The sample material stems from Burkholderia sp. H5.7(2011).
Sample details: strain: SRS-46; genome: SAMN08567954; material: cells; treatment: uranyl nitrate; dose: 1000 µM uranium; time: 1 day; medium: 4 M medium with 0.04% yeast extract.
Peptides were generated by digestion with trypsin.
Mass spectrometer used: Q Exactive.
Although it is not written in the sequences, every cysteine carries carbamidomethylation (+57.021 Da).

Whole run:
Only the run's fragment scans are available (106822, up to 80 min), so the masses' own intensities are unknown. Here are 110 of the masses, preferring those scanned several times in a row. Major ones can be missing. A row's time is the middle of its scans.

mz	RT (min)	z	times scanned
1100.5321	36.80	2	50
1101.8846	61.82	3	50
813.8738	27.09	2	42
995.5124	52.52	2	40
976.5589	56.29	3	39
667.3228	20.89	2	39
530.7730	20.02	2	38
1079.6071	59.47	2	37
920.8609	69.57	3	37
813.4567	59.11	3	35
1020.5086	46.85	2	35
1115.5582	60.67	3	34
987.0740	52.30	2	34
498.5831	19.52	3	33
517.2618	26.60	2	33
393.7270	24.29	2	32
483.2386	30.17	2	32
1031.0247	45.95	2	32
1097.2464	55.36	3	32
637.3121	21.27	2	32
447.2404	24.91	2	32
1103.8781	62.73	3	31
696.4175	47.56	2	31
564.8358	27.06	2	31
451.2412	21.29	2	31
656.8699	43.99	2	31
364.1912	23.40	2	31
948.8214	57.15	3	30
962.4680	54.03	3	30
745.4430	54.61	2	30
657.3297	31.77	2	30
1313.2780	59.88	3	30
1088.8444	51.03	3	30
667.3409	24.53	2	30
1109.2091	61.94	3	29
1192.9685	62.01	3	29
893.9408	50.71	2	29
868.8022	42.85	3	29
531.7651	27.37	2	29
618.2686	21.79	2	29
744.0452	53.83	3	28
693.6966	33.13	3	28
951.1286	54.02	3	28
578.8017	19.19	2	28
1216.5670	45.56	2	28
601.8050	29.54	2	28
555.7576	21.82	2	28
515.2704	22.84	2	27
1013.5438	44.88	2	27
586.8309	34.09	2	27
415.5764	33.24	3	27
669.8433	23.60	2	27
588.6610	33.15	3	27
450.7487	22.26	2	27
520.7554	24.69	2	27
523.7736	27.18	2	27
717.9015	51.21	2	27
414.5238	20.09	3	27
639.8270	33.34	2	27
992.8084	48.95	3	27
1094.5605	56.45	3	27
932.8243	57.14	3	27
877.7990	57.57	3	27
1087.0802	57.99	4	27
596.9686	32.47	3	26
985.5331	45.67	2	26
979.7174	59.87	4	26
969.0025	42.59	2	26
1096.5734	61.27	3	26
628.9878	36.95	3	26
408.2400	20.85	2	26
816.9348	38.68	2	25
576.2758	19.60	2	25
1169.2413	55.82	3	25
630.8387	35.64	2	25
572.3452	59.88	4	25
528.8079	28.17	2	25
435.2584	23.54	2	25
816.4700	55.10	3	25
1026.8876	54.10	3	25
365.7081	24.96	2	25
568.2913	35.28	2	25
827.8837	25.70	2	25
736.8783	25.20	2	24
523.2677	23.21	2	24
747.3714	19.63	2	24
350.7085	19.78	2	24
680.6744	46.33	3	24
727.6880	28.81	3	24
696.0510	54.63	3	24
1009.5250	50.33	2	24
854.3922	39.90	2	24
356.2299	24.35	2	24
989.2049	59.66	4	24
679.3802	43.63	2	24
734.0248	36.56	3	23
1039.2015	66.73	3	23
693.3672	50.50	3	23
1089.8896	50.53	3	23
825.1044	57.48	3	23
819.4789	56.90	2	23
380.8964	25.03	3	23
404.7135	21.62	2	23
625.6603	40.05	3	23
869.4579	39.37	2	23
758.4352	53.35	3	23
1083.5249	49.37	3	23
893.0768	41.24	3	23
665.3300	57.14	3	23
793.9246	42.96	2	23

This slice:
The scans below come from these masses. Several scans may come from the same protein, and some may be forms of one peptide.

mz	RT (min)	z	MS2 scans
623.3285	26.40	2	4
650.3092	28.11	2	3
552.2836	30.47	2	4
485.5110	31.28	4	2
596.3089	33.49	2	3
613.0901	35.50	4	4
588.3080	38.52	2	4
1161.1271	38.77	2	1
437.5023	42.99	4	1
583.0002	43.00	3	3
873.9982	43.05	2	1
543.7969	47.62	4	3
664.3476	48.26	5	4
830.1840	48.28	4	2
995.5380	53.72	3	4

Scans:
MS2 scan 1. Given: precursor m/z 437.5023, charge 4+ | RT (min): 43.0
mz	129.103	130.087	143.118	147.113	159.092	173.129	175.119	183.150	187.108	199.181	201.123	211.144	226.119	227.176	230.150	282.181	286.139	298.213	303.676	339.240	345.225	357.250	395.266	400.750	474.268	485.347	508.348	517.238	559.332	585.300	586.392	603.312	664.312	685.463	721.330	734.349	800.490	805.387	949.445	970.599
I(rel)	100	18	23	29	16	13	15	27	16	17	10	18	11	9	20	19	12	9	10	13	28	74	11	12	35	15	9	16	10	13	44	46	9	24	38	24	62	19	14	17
Plausible peptides:
1. ISDKWFGIDVTKPIK | almost certain
Protein: Cysteine ABC transporter substrate-binding protein (BW685_26865, A0A102L3T2, Burkholderia ubonensis)
Identified fragments:
mz,ion
147.113,y1 +K
357.250,y3 +PI
485.347,y4 +K
586.392,y5 +T
685.463,y6 +V
800.490,y7 +D
400.750,y7^2+
970.599,y9 +GI
559.332,y10^2+ +F
201.123,b2 +IS
129.103,y1-H2O
130.087,y1-NH3
339.240,y3-H2O
173.129,a2
286.139,internal GID
517.238,internal SDKW
159.092,immonium W
Likely co-fragmented peptide: LIAPIAMEEGLR (3+), giving y1 175.119, b2 227.176, b3 298.213, y3 345.225, b4 395.266, y4 474.268, b5 508.348, y5 603.312, y6 734.349, y7 805.387

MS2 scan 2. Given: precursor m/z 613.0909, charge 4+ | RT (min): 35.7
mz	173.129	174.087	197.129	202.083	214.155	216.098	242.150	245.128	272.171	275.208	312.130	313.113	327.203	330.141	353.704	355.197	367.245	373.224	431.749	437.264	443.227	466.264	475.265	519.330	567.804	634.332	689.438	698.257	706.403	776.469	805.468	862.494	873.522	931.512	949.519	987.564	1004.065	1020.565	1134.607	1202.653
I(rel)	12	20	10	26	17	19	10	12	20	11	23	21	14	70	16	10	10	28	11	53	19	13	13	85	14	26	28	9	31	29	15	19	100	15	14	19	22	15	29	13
Plausible peptides:
1. NSQLPLRPGANVGSANPSGIPFKK | highly likely
Protein: Cysteine ABC transporter substrate-binding protein (BW685_26865, A0A102L3T2, Burkholderia ubonensis)
Identified fragments:
mz,ion
275.208,y2 +KK
519.330,y4 +PF
689.438,y6 +GI
776.469,y7 +S
873.522,y8 +P
437.264,y8^2+
987.564,y9 +N
1202.653,y12 +GSA
1004.065,y20^2+
202.083,b2 +NS
330.141,b3 +Q
443.227,b4 +L
312.130,b3-H2O
313.113,b3-NH3
174.087,a2
214.155,internal QL-CO
216.098,internal SQ
242.150,internal QL
245.128,internal PF
355.197,internal PSGI
367.245,internal PLR
373.224,internal PFK

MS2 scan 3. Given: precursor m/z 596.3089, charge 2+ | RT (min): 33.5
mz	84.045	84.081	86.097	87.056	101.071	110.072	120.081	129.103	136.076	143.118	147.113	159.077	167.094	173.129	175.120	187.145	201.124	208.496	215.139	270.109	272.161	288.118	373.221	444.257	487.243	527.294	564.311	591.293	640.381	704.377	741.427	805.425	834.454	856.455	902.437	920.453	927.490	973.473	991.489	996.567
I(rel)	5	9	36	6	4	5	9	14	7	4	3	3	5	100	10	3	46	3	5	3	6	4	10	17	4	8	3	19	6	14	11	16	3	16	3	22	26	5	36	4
Plausible peptides:
1. SLADTLM[Oxidation]APTR | almost certain
Protein: Phosphoribosylformylglycinamidine cyclo-ligase (purM, A0A118HJD7, Burkholderia ubonensis)
Identified fragments:
mz,ion
175.120,y1 +R
373.221,y3 +PT
444.257,y4 +A
591.293,y5 +M[Oxidation]
704.377,y6 +L
805.425,y7 +T
920.453,y8 +D
991.489,y9 +A
201.124,b2 +SL
272.161,b3 +A
527.294,y5-CH4SO
640.381,y6-CH4SO
741.427,y7-CH4SO
856.455,y8-CH4SO
902.437,y8-H2O
927.490,y9-CH4SO
973.473,y9-H2O
487.243,y9-H2O^2+
173.129,a2
564.311,precursor-CH4SO^2+
187.145,internal TL-CO
215.139,internal TL
270.109,internal ADT-H2O
288.118,internal ADT
86.097,immonium L/I

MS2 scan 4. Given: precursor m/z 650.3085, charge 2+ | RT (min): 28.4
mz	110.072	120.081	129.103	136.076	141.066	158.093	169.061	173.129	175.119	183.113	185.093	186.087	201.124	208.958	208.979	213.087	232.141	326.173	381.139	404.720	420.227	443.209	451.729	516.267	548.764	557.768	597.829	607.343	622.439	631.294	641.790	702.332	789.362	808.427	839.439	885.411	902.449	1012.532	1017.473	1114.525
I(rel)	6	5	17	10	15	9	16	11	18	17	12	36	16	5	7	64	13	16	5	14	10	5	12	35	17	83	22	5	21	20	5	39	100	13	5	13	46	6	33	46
Plausible peptides:
1. ANPDLSADFHGR | almost certain
Protein: Phosphoribosylformylglycinamidine cyclo-ligase (purM, A0A118HJD7, Burkholderia ubonensis)
Identified fragments:
mz,ion
175.119,y1 +R
232.141,y2 +G
516.267,y4 +FH
631.294,y5 +D
702.332,y6 +A
789.362,y7 +S
902.449,y8 +L
451.729,y8^2+
1017.473,y9 +D
1114.525,y10 +P
557.768,y10^2+
186.087,b2 +AN
548.764,y10-H2O^2+
169.061,b2-NH3
381.139,b4-NH3
158.093,a2
641.790,precursor-NH3^2+
173.129,internal LS-CO
183.113,internal LS-H2O
185.093,internal PD-CO
201.124,internal LS
213.087,internal PD
326.173,internal PDL
110.072,immonium H
120.081,immonium F

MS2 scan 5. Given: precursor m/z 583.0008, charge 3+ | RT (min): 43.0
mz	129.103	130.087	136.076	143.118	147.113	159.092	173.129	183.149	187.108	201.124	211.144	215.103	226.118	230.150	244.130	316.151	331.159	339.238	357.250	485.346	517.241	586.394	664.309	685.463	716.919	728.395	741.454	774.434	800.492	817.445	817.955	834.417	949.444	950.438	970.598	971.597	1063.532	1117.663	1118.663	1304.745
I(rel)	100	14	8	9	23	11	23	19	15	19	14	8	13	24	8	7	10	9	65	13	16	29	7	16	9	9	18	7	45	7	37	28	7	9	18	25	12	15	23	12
Same neutral mass as scan 1, in a different charge state and at about the same time. Shared peaks include scan 1's b2, y1, y3, y4, y5, y6, y7 and y9.
Plausible peptides:
1. ISDKWFGIDVTKPIK | almost certain
Protein: Cysteine ABC transporter substrate-binding protein (BW685_26865, A0A102L3T2, Burkholderia ubonensis)
Identified fragments:
mz,ion
147.113,y1 +K
357.250,y3 +PI
485.346,y4 +K
586.394,y5 +T
685.463,y6 +V
800.492,y7 +D
970.598,y9 +GI
1117.663,y10 +F
817.445,y14^2+
201.124,b2 +IS
316.151,b3 +D
834.417,b7
129.103,y1-H2O
130.087,y1-NH3
339.238,y3-H2O
173.129,a2
183.149,internal PI-CO
187.108,internal DV-CO
211.144,internal PI
215.103,internal DV
230.150,internal TK
244.130,internal DK
331.159,internal SDK
517.241,internal SDKW
159.092,immonium W

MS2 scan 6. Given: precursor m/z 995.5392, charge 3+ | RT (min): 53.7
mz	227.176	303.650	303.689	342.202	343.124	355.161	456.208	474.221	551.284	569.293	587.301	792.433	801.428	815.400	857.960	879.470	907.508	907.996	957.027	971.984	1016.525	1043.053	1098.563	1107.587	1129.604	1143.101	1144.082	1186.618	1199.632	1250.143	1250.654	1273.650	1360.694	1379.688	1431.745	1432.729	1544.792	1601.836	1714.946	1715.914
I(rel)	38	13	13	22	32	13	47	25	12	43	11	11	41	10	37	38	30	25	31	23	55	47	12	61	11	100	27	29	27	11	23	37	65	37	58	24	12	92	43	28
Plausible peptides:
1. IIDGSTIAEGDVVLGLASSGIHSNGFSLVR | highly likely
Protein: a variant or close relative of Phosphoribosylformylglycinamidine cyclo-ligase (purM, A0A118HJD7, Burkholderia ubonensis)
Identified fragments:
mz,ion
792.433,y7
879.470,y8 +S
1016.525,y9 +H
1129.604,y10 +I
1186.618,y11 +G
1273.650,y12 +S
1360.694,y13 +S
1431.745,y14 +A
1544.792,y15 +L
1601.836,y16 +G
801.428,y16^2+
1714.946,y17 +L
857.960,y17^2+
907.508,y18^2+ +V
957.027,y19^2+ +V
1043.053,y21^2+ +GD
1107.587,y22^2+ +E
1143.101,y23^2+ +A
1199.632,y24^2+ +I
1250.143,y25^2+ +T
1379.688,y28^2+ +DGS
227.176,b2 +II
342.202,b3 +D
587.301,b6 +GST
1098.563,y22-H2O^2+
569.293,b6-H2O
1250.654,y25^2+ 13C

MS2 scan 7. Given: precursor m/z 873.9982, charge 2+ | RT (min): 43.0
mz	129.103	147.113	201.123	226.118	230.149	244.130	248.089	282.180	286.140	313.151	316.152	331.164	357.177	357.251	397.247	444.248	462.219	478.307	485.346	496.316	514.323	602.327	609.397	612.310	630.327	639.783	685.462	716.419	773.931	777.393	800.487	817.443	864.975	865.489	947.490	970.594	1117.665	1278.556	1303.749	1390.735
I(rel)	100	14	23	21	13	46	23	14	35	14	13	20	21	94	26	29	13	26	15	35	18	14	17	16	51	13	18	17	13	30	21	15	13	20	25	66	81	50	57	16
The same neutral mass as scan 5, at another charge and at about the same time. Recurring here: that scan's y1, y3, y4, y6, y7, y9, y10 and y14^2+.
Plausible peptides:
1. ISDKWFGIDVTKPIK | almost certain
Protein: Cysteine ABC transporter substrate-binding protein (BW685_26865, A0A102L3T2, Burkholderia ubonensis)
Identified fragments:
mz,ion
147.113,y1 +K
357.251,y3 +PI
485.346,y4 +K
685.462,y6 +VT
800.487,y7 +D
970.594,y9 +GI
1117.665,y10 +F
1303.749,y11 +W
716.419,y12^2+ +K
773.931,y13^2+ +D
817.443,y14^2+ +S
201.123,b2 +IS
316.152,b3 +D
444.248,b4 +K
630.327,b5 +W
777.393,b6 +F
947.490,b8 +GI
1390.735,b12
129.103,y1-H2O
612.310,b5-H2O
602.327,a5
865.489,precursor-NH3^2+
230.149,internal TK
244.130,internal DK
286.140,internal GID
313.151,internal SDK-H2O
331.164,internal SDK

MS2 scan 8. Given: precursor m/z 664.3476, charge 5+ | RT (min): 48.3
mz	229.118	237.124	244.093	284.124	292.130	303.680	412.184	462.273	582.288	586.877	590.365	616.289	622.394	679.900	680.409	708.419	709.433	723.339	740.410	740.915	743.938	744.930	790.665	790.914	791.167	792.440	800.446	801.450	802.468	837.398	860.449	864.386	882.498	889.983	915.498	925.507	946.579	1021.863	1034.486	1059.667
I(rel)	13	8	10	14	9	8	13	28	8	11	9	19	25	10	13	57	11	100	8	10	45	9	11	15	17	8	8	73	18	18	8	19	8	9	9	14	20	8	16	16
Plausible peptides:
1. SAPDAQGLSYRDAGVDIDAGDALIDKIKPFAK | highly likely
Protein: Phosphoribosylformylglycinamidine cyclo-ligase (purM, A0A118HJD7, Burkholderia ubonensis)
Identified fragments:
mz,ion
462.273,y4
590.365,y5 +K
946.579,y8 +DKI
1059.667,y9 +I
586.877,y10^2+ +L
622.394,y11^2+ +A
679.900,y12^2+ +D
708.419,y13^2+ +G
743.938,y14^2+ +A
801.450,y15^2+ +D
915.498,y17^2+ +DI
792.440,y15-H2O^2+
723.339,b8-NH3
229.118,internal DI
244.093,internal DAG
284.124,internal APD
412.184,internal PDAQ
582.288,internal PDAQGL

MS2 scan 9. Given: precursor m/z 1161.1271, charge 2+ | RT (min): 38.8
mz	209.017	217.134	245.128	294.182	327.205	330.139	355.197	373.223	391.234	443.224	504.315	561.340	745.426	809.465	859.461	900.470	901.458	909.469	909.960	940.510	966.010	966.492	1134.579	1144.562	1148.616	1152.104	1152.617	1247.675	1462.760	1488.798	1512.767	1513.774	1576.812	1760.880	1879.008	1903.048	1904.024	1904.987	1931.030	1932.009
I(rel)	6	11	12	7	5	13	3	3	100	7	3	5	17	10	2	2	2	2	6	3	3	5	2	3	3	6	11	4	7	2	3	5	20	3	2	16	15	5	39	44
Relative to scan 2, the neutral mass is about 128.09 Da lighter. The peaks in common include that scan's b3 and b4. Shifted by that mass: scan 2's y4 to 391.234 (y3 here), y6 to 561.340 (y5 here), y8 to 745.426 (y7 here), y9 to 859.461 (y8 here).
Plausible peptides:
1. NSQLPLRPGANVGSANPSGIPFK | almost certain
Protein: Cysteine ABC transporter substrate-binding protein (BW685_26865, A0A102L3T2, Burkholderia ubonensis)
Identified fragments:
mz,ion
294.182,y2 +FK
391.234,y3 +P
504.315,y4 +I
561.340,y5 +G
745.426,y7 +PS
859.461,y8 +N
1512.767,y16
1879.008,y19 +PLR
330.139,b3 +NSQ
443.224,b4 +L
809.465,b7 +PLR
1148.616,b11
1247.675,b12 +V
1462.760,b15 +GSA
1576.812,b16 +N
1760.880,b18 +PS
909.469,b19^2+ +G
1931.030,b20 +I
966.010,b20^2+
373.223,y3-H2O
900.470,b19-H2O^2+
1152.104,precursor-H2O^2+
1152.617,precursor-NH3^2+
217.134,internal PF-CO
245.128,internal PF
355.197,internal PSGI
1513.774,y16 13C

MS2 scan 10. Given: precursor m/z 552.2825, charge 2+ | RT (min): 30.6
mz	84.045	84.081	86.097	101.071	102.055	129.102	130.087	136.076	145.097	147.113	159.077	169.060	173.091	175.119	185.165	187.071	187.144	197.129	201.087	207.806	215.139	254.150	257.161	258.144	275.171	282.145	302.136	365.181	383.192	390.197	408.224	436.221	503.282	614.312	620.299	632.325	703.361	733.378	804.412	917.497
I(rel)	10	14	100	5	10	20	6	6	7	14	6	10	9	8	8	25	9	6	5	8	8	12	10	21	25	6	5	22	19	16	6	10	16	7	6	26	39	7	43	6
Plausible peptides:
1. EGLTAELDQK | almost certain
Protein: Phosphoribosylformylglycinamidine cyclo-ligase (purM, A0A118HJD7, Burkholderia ubonensis)
Identified fragments:
mz,ion
147.113,y1 +K
275.171,y2 +Q
390.197,y3 +D
503.282,y4 +L
632.325,y5 +E
703.361,y6 +A
804.412,y7 +T
917.497,y8 +L
187.071,b2 +EG
129.102,y1-H2O
130.087,y1-NH3
257.161,y2-H2O
258.144,y2-NH3
614.312,y5-H2O
169.060,b2-H2O
282.145,b3-H2O
383.192,b4-H2O
102.055,a1
159.077,a2
145.097,internal TA-CO
173.091,internal TA
187.144,internal LT-CO
197.129,internal LT-H2O
201.087,internal AE
215.139,internal LT
302.136,internal TAE
84.045,immonium E-H2O
84.081,immonium K-NH3
86.097,immonium L/I
101.071,immonium Q

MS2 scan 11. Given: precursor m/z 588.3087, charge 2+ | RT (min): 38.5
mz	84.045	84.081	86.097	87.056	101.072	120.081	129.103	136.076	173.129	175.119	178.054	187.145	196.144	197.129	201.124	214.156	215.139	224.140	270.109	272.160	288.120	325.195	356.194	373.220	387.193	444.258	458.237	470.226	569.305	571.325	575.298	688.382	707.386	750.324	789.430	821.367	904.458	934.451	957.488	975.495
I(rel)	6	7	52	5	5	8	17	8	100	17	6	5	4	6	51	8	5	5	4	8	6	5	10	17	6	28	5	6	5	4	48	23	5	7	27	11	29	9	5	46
Against scan 3, the neutral mass is about 16.00 Da lighter. The peaks in common include that scan's b2, b3, y1, y3 and y4. Moved by the same mass: scan 3's y5 to 575.298, y6 to 688.382, y7 to 789.430, y8 to 904.458, y9 to 975.495.
Plausible peptides:
1. SLADTLMAPTR | almost certain
Protein: Phosphoribosylformylglycinamidine cyclo-ligase (purM, A0A118HJD7, Burkholderia ubonensis)
Identified fragments:
mz,ion
175.119,y1 +R
373.220,y3 +PT
444.258,y4 +A
575.298,y5 +M
688.382,y6 +L
789.430,y7 +T
904.458,y8 +D
975.495,y9 +A
201.124,b2 +SL
272.160,b3 +A
356.194,y3-NH3
957.488,y9-H2O
470.226,b5-H2O
173.129,a2
187.145,internal TL-CO
197.129,internal TL-H2O
215.139,internal TL
270.109,internal ADT-H2O
288.120,internal ADT
86.097,immonium L/I

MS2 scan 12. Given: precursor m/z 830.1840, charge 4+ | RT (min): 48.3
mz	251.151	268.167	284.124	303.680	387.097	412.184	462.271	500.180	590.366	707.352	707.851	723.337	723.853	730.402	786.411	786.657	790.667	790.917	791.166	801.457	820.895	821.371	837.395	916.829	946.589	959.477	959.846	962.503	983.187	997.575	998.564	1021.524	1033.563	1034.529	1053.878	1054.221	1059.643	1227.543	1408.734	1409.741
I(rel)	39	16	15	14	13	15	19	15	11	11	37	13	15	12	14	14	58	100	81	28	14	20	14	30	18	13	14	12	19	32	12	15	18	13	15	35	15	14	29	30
Same neutral mass as scan 8, in a different charge state and at about the same time. The peaks in common include that scan's y4, y5, y8 and y15^2+.
Plausible peptides:
1. SAPDAQGLSYRDAGVDIDAGDALIDKIKPFAK | highly likely
Protein: Phosphoribosylformylglycinamidine cyclo-ligase (purM, A0A118HJD7, Burkholderia ubonensis)
Identified fragments:
mz,ion
462.271,y4
590.366,y5 +K
946.589,y8 +DKI
1059.643,y9 +I
801.457,y15^2+
916.829,y26^3+
983.187,y28^3+ +AQ
1021.524,y29^3+ +D
1053.878,y30^3+ +P
790.667,y30^4+
723.337,b8-NH3
790.917,y30^4+ 13C
791.166,y30^4+ 13C2
1054.221,y30^3+ 13C

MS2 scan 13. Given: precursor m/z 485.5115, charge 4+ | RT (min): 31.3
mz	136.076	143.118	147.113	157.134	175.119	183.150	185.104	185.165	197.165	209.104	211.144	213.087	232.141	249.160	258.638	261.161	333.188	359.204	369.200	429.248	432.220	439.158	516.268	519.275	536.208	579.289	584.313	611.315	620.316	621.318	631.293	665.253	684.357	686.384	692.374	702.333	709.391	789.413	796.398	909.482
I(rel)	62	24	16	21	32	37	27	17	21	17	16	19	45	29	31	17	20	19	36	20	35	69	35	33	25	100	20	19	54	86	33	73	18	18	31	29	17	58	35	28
Compared with scan 4, the neutral mass is about 639.41 Da heavier. The peaks in common include that scan's y1, y2, y4, y5 and y6.
Plausible peptides:
1. KIIERANPDLSADFHGR | highly likely
Protein: Phosphoribosylformylglycinamidine cyclo-ligase (purM, A0A118HJD7, Burkholderia ubonensis)
Identified fragments:
mz,ion
175.119,y1 +R
232.141,y2 +G
369.200,y3 +H
185.104,y3^2+
516.268,y4 +F
258.638,y4^2+
631.293,y5 +D
702.333,y6 +A

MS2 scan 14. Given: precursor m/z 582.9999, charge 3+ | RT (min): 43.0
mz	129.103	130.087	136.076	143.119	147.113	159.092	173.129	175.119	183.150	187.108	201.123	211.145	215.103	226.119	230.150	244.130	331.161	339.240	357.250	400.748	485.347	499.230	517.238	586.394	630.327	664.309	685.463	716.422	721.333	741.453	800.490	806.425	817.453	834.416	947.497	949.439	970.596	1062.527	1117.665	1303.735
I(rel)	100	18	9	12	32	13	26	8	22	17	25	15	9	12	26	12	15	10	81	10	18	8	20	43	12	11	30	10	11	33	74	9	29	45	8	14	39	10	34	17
Same neutral mass as scan 1, in a different charge state and at about the same time. Recurring here: scan 1's y1, y3, y4, y5, y6, y7, y7^2+ and y9.
Plausible peptides:
1. ISDKWFGIDVTKPIK | almost certain
Protein: Cysteine ABC transporter substrate-binding protein (BW685_26865, A0A102L3T2, Burkholderia ubonensis)
Identified fragments:
mz,ion
147.113,y1 +K
357.250,y3 +PI
485.347,y4 +K
586.394,y5 +T
685.463,y6 +V
800.490,y7 +D
400.748,y7^2+
970.596,y9 +GI
1117.665,y10 +F
1303.735,y11 +W
716.422,y12^2+ +K
817.453,y14^2+ +SD
201.123,b2 +IS
630.327,b5 +DKW
834.416,b7 +FG
947.497,b8 +I
1062.527,b9 +D
129.103,y1-H2O
130.087,y1-NH3
339.240,y3-H2O
173.129,a2
806.425,a7
183.150,internal PI-CO
187.108,internal DV-CO
211.145,internal PI
215.103,internal DV
230.150,internal TK
244.130,internal DK
331.161,internal SDK
517.238,internal SDKW
159.092,immonium W

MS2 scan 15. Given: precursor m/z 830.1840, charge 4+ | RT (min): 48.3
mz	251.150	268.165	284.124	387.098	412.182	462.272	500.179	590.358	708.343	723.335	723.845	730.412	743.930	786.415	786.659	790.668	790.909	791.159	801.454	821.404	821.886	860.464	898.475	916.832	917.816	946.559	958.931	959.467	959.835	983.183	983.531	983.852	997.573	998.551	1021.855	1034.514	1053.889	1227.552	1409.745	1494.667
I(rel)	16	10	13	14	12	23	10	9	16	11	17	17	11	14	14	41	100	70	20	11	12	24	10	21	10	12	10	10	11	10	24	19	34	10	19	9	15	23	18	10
The same precursor as scan 12 and at about the same time. The peaks in common include that scan's y4, y5, y15^2+, y26^3+, y28^3+ and y30^3+.
Plausible peptides:
1. SAPDAQGLSYRDAGVDIDAGDALIDKIKPFAK | highly likely
Protein: Phosphoribosylformylglycinamidine cyclo-ligase (purM, A0A118HJD7, Burkholderia ubonensis)
Identified fragments:
mz,ion
462.272,y4
590.358,y5 +K
946.559,y8 +DKI
743.930,y14^2+
801.454,y15^2+ +D
916.832,y26^3+
983.183,y28^3+ +AQ
1053.889,y30^3+ +PD
723.335,b8-NH3

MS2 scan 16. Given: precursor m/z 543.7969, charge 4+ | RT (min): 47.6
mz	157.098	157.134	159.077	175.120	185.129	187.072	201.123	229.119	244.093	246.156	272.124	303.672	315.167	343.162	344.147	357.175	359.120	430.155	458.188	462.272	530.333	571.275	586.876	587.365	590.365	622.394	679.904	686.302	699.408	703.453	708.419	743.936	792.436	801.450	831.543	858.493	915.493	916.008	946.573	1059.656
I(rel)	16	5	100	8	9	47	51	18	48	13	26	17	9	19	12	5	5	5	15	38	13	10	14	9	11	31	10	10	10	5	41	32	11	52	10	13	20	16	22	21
Compared with scan 8, the neutral mass is about 1145.54 Da lighter. The peaks in common include that scan's y8, y9, y10^2+, y11^2+, y12^2+, y13^2+, y14^2+ and y15^2+.
Plausible peptides:
1. DAGVDIDAGDALIDKIKPFAK | almost certain
Protein: Phosphoribosylformylglycinamidine cyclo-ligase (purM, A0A118HJD7, Burkholderia ubonensis)
Identified fragments:
mz,ion
462.272,y4
590.365,y5 +K
703.453,y6 +I
831.543,y7 +K
946.573,y8 +D
1059.656,y9 +I
530.333,y9^2+
586.876,y10^2+ +L
622.394,y11^2+ +A
679.904,y12^2+ +D
708.419,y13^2+ +G
743.936,y14^2+ +A
801.450,y15^2+ +D
187.072,b2 +DA
244.093,b3 +G
343.162,b4 +V
458.188,b5 +D
571.275,b6 +I
686.302,b7 +D
201.123,y2-NH3
699.408,y13-H2O^2+
159.077,a2
315.167,a4
157.098,internal GV
157.134,internal AL-CO
185.129,internal AL
229.119,internal DI
272.124,internal GVD
344.147,internal DID
357.175,internal IDAG
359.120,internal DAGD

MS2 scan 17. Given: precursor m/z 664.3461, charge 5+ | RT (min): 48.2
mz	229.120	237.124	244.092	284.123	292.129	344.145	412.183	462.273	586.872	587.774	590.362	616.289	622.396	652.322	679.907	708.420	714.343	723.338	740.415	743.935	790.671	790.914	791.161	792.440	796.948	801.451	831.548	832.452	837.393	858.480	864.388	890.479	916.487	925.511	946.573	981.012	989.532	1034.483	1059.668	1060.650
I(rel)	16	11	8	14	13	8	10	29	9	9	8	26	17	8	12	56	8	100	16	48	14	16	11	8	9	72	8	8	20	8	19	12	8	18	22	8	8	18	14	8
Same precursor as scan 8 and at about the same time. Shared peaks include that scan's y8, y9, y10^2+, y11^2+, y12^2+, y13^2+, y14^2+ and y15^2+.
Plausible peptides:
1. SAPDAQGLSYRDAGVDIDAGDALIDKIKPFAK | highly likely
Protein: Phosphoribosylformylglycinamidine cyclo-ligase (purM, A0A118HJD7, Burkholderia ubonensis)
Identified fragments:
mz,ion
462.273,y4
590.362,y5 +K
831.548,y7 +KI
946.573,y8 +D
1059.668,y9 +I
586.872,y10^2+ +L
622.396,y11^2+ +A
679.907,y12^2+ +D
708.420,y13^2+ +G
743.935,y14^2+ +A
801.451,y15^2+ +D
792.440,y15-H2O^2+
723.338,b8-NH3
229.120,internal DI
244.092,internal DAG
284.123,internal APD
344.145,internal DID
412.183,internal PDAQ

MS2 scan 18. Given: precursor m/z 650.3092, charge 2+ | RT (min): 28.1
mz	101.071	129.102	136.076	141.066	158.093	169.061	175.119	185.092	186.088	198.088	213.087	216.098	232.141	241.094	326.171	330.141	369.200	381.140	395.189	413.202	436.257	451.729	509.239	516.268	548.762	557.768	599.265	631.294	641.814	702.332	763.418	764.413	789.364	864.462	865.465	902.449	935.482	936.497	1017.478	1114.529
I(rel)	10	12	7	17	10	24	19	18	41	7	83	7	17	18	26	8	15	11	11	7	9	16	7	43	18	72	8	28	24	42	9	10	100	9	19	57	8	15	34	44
Same precursor as scan 4 and at about the same time. Shared peaks include that scan's y5, y6, y7, y8, y8^2+, y9, y10 and y10^2+.
Plausible peptides:
1. ANPDLSADFHGR | almost certain
Protein: Phosphoribosylformylglycinamidine cyclo-ligase (purM, A0A118HJD7, Burkholderia ubonensis)
Identified fragments:
mz,ion
175.119,y1 +R
232.141,y2 +G
369.200,y3 +H
516.268,y4 +F
631.294,y5 +D
702.332,y6 +A
789.364,y7 +S
395.189,y7^2+
902.449,y8 +L
451.729,y8^2+
1017.478,y9 +D
509.239,y9^2+
1114.529,y10 +P
557.768,y10^2+
186.088,b2 +AN
548.762,y10-H2O^2+
169.061,b2-NH3
381.140,b4-NH3
158.093,a2
185.092,internal PD-CO
213.087,internal PD
326.171,internal PDL
413.202,internal PDLS
599.265,internal PDLSAD

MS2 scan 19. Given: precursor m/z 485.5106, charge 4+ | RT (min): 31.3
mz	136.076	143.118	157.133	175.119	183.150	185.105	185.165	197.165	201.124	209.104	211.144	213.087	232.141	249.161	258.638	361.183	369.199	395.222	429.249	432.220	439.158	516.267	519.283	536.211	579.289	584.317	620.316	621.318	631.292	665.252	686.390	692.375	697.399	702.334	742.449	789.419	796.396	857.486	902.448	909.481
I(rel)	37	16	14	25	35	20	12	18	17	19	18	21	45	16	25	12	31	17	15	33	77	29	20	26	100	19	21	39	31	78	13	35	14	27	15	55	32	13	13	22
Same precursor as scan 13 and at about the same time. Shared peaks include scan 13's y1, y2, y3, y3^2+, y4, y4^2+, y5 and y6.
Plausible peptides:
1. KIIERANPDLSADFHGR | highly likely
Protein: Phosphoribosylformylglycinamidine cyclo-ligase (purM, A0A118HJD7, Burkholderia ubonensis)
Identified fragments:
mz,ion
175.119,y1 +R
232.141,y2 +G
369.199,y3 +H
185.105,y3^2+
516.267,y4 +F
258.638,y4^2+
631.292,y5 +D
702.334,y6 +A
902.448,y8 +LS

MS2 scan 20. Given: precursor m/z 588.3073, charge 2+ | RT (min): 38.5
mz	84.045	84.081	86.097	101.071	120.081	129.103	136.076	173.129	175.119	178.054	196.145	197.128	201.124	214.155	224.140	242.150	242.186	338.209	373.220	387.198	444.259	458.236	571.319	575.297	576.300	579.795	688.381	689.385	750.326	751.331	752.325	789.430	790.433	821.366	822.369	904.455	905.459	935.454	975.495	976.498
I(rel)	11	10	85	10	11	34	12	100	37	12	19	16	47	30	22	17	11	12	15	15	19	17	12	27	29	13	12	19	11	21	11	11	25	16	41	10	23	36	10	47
The same precursor as scan 11 and at about the same time. Recurring here: that scan's y1, y3, y4, y5, y6, y7, y8 and y9.
Plausible peptides:
1. SLADTLMAPTR | almost certain
Protein: Phosphoribosylformylglycinamidine cyclo-ligase (purM, A0A118HJD7, Burkholderia ubonensis)
Identified fragments:
mz,ion
175.119,y1 +R
373.220,y3 +PT
444.259,y4 +A
575.297,y5 +M
688.381,y6 +L
789.430,y7 +T
904.455,y8 +D
975.495,y9 +A
201.124,b2 +SL
173.129,a2
579.795,precursor-NH3^2+
86.097,immonium L/I

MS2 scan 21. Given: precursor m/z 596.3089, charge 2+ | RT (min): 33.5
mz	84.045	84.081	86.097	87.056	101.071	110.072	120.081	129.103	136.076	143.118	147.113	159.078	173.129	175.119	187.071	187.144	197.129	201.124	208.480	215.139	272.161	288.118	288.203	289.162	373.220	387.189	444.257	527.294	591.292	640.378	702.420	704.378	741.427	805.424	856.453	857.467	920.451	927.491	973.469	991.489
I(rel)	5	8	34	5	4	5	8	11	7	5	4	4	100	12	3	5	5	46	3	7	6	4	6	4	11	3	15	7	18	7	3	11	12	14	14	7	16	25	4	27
Same precursor as scan 3 and at about the same time. Recurring here: scan 3's y1, y3, y4, y5, y6, y7, y8 and y9.
Plausible peptides:
1. SLADTLM[Oxidation]APTR | almost certain
Protein: Phosphoribosylformylglycinamidine cyclo-ligase (purM, A0A118HJD7, Burkholderia ubonensis)
Identified fragments:
mz,ion
175.119,y1 +R
373.220,y3 +PT
444.257,y4 +A
591.292,y5 +M[Oxidation]
704.378,y6 +L
805.424,y7 +T
920.451,y8 +D
991.489,y9 +A
201.124,b2 +SL
272.161,b3 +A
387.189,b4 +D
527.294,y5-CH4SO
640.378,y6-CH4SO
741.427,y7-CH4SO
856.453,y8-CH4SO
927.491,y9-CH4SO
173.129,a2
159.078,internal AD-CO
187.071,internal AD
187.144,internal TL-CO
197.129,internal TL-H2O
215.139,internal TL
288.118,internal ADT
86.097,immonium L/I

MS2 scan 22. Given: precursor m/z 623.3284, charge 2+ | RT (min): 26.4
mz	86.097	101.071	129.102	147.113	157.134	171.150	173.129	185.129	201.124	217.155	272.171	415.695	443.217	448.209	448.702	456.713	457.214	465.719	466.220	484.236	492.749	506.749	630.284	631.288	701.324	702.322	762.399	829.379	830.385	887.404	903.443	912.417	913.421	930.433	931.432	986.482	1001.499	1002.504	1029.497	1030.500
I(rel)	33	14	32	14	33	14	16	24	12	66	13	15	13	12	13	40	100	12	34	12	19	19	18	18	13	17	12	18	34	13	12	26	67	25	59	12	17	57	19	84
Plausible peptides:
1. ASREGEAQTVVV | highly likely
Protein: Phosphoribosylformylglycinamidine cyclo-ligase (purM, A0A118HJD7, Burkholderia ubonensis)
Identified fragments:
mz,ion
217.155,y2 +VV
630.284,b6
701.324,b7 +A
829.379,b8 +Q
930.433,b9 +T
465.719,b9^2+
1029.497,b10 +V
912.417,b9-H2O
456.713,b9-H2O^2+
1001.499,a10
101.071,immonium Q

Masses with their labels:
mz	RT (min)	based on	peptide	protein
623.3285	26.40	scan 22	ASREGEAQTVVV	purM
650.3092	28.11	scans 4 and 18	ANPDLSADFHGR	purM
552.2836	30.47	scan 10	EGLTAELDQK	purM
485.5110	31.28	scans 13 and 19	KIIERANPDLSADFHGR	purM
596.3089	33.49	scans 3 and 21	SLADTLM[Oxidation]APTR	purM
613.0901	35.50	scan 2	NSQLPLRPGANVGSANPSGIPFKK	Cysteine ABC transporter substrate-binding protein (A0A102L3T2)
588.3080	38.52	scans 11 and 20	SLADTLMAPTR	purM
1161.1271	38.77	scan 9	NSQLPLRPGANVGSANPSGIPFK	Cysteine ABC transporter substrate-binding protein (A0A102L3T2)
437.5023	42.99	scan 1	ISDKWFGIDVTKPIK	Cysteine ABC transporter substrate-binding protein (A0A102L3T2)
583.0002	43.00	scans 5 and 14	ISDKWFGIDVTKPIK	Cysteine ABC transporter substrate-binding protein (A0A102L3T2)
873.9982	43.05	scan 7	ISDKWFGIDVTKPIK	Cysteine ABC transporter substrate-binding protein (A0A102L3T2)
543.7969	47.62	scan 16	DAGVDIDAGDALIDKIKPFAK	purM
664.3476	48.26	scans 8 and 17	SAPDAQGLSYRDAGVDIDAGDALIDKIKPFAK	purM
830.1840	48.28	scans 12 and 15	SAPDAQGLSYRDAGVDIDAGDALIDKIKPFAK	purM
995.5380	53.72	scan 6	IIDGSTIAEGDVVLGLASSGIHSNGFSLVR	a variant or close relative of purM

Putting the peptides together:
- Scans 1, 2, 5, 7, 9 and 14: 3 peptides of Cysteine ABC transporter substrate-binding protein (BW685_26865, A0A102L3T2, Burkholderia ubonensis). These scans cover residues 202-225 and 250-264 of its 264 residues.
- Scans 3, 4, 6, 8, 10, 11, 12, 13, 15, 16, 17, 18, 19, 20, 21 and 22: 8 peptides of Phosphoribosylformylglycinamidine cyclo-ligase (purM, A0A118HJD7, Burkholderia ubonensis) or of its close relatives.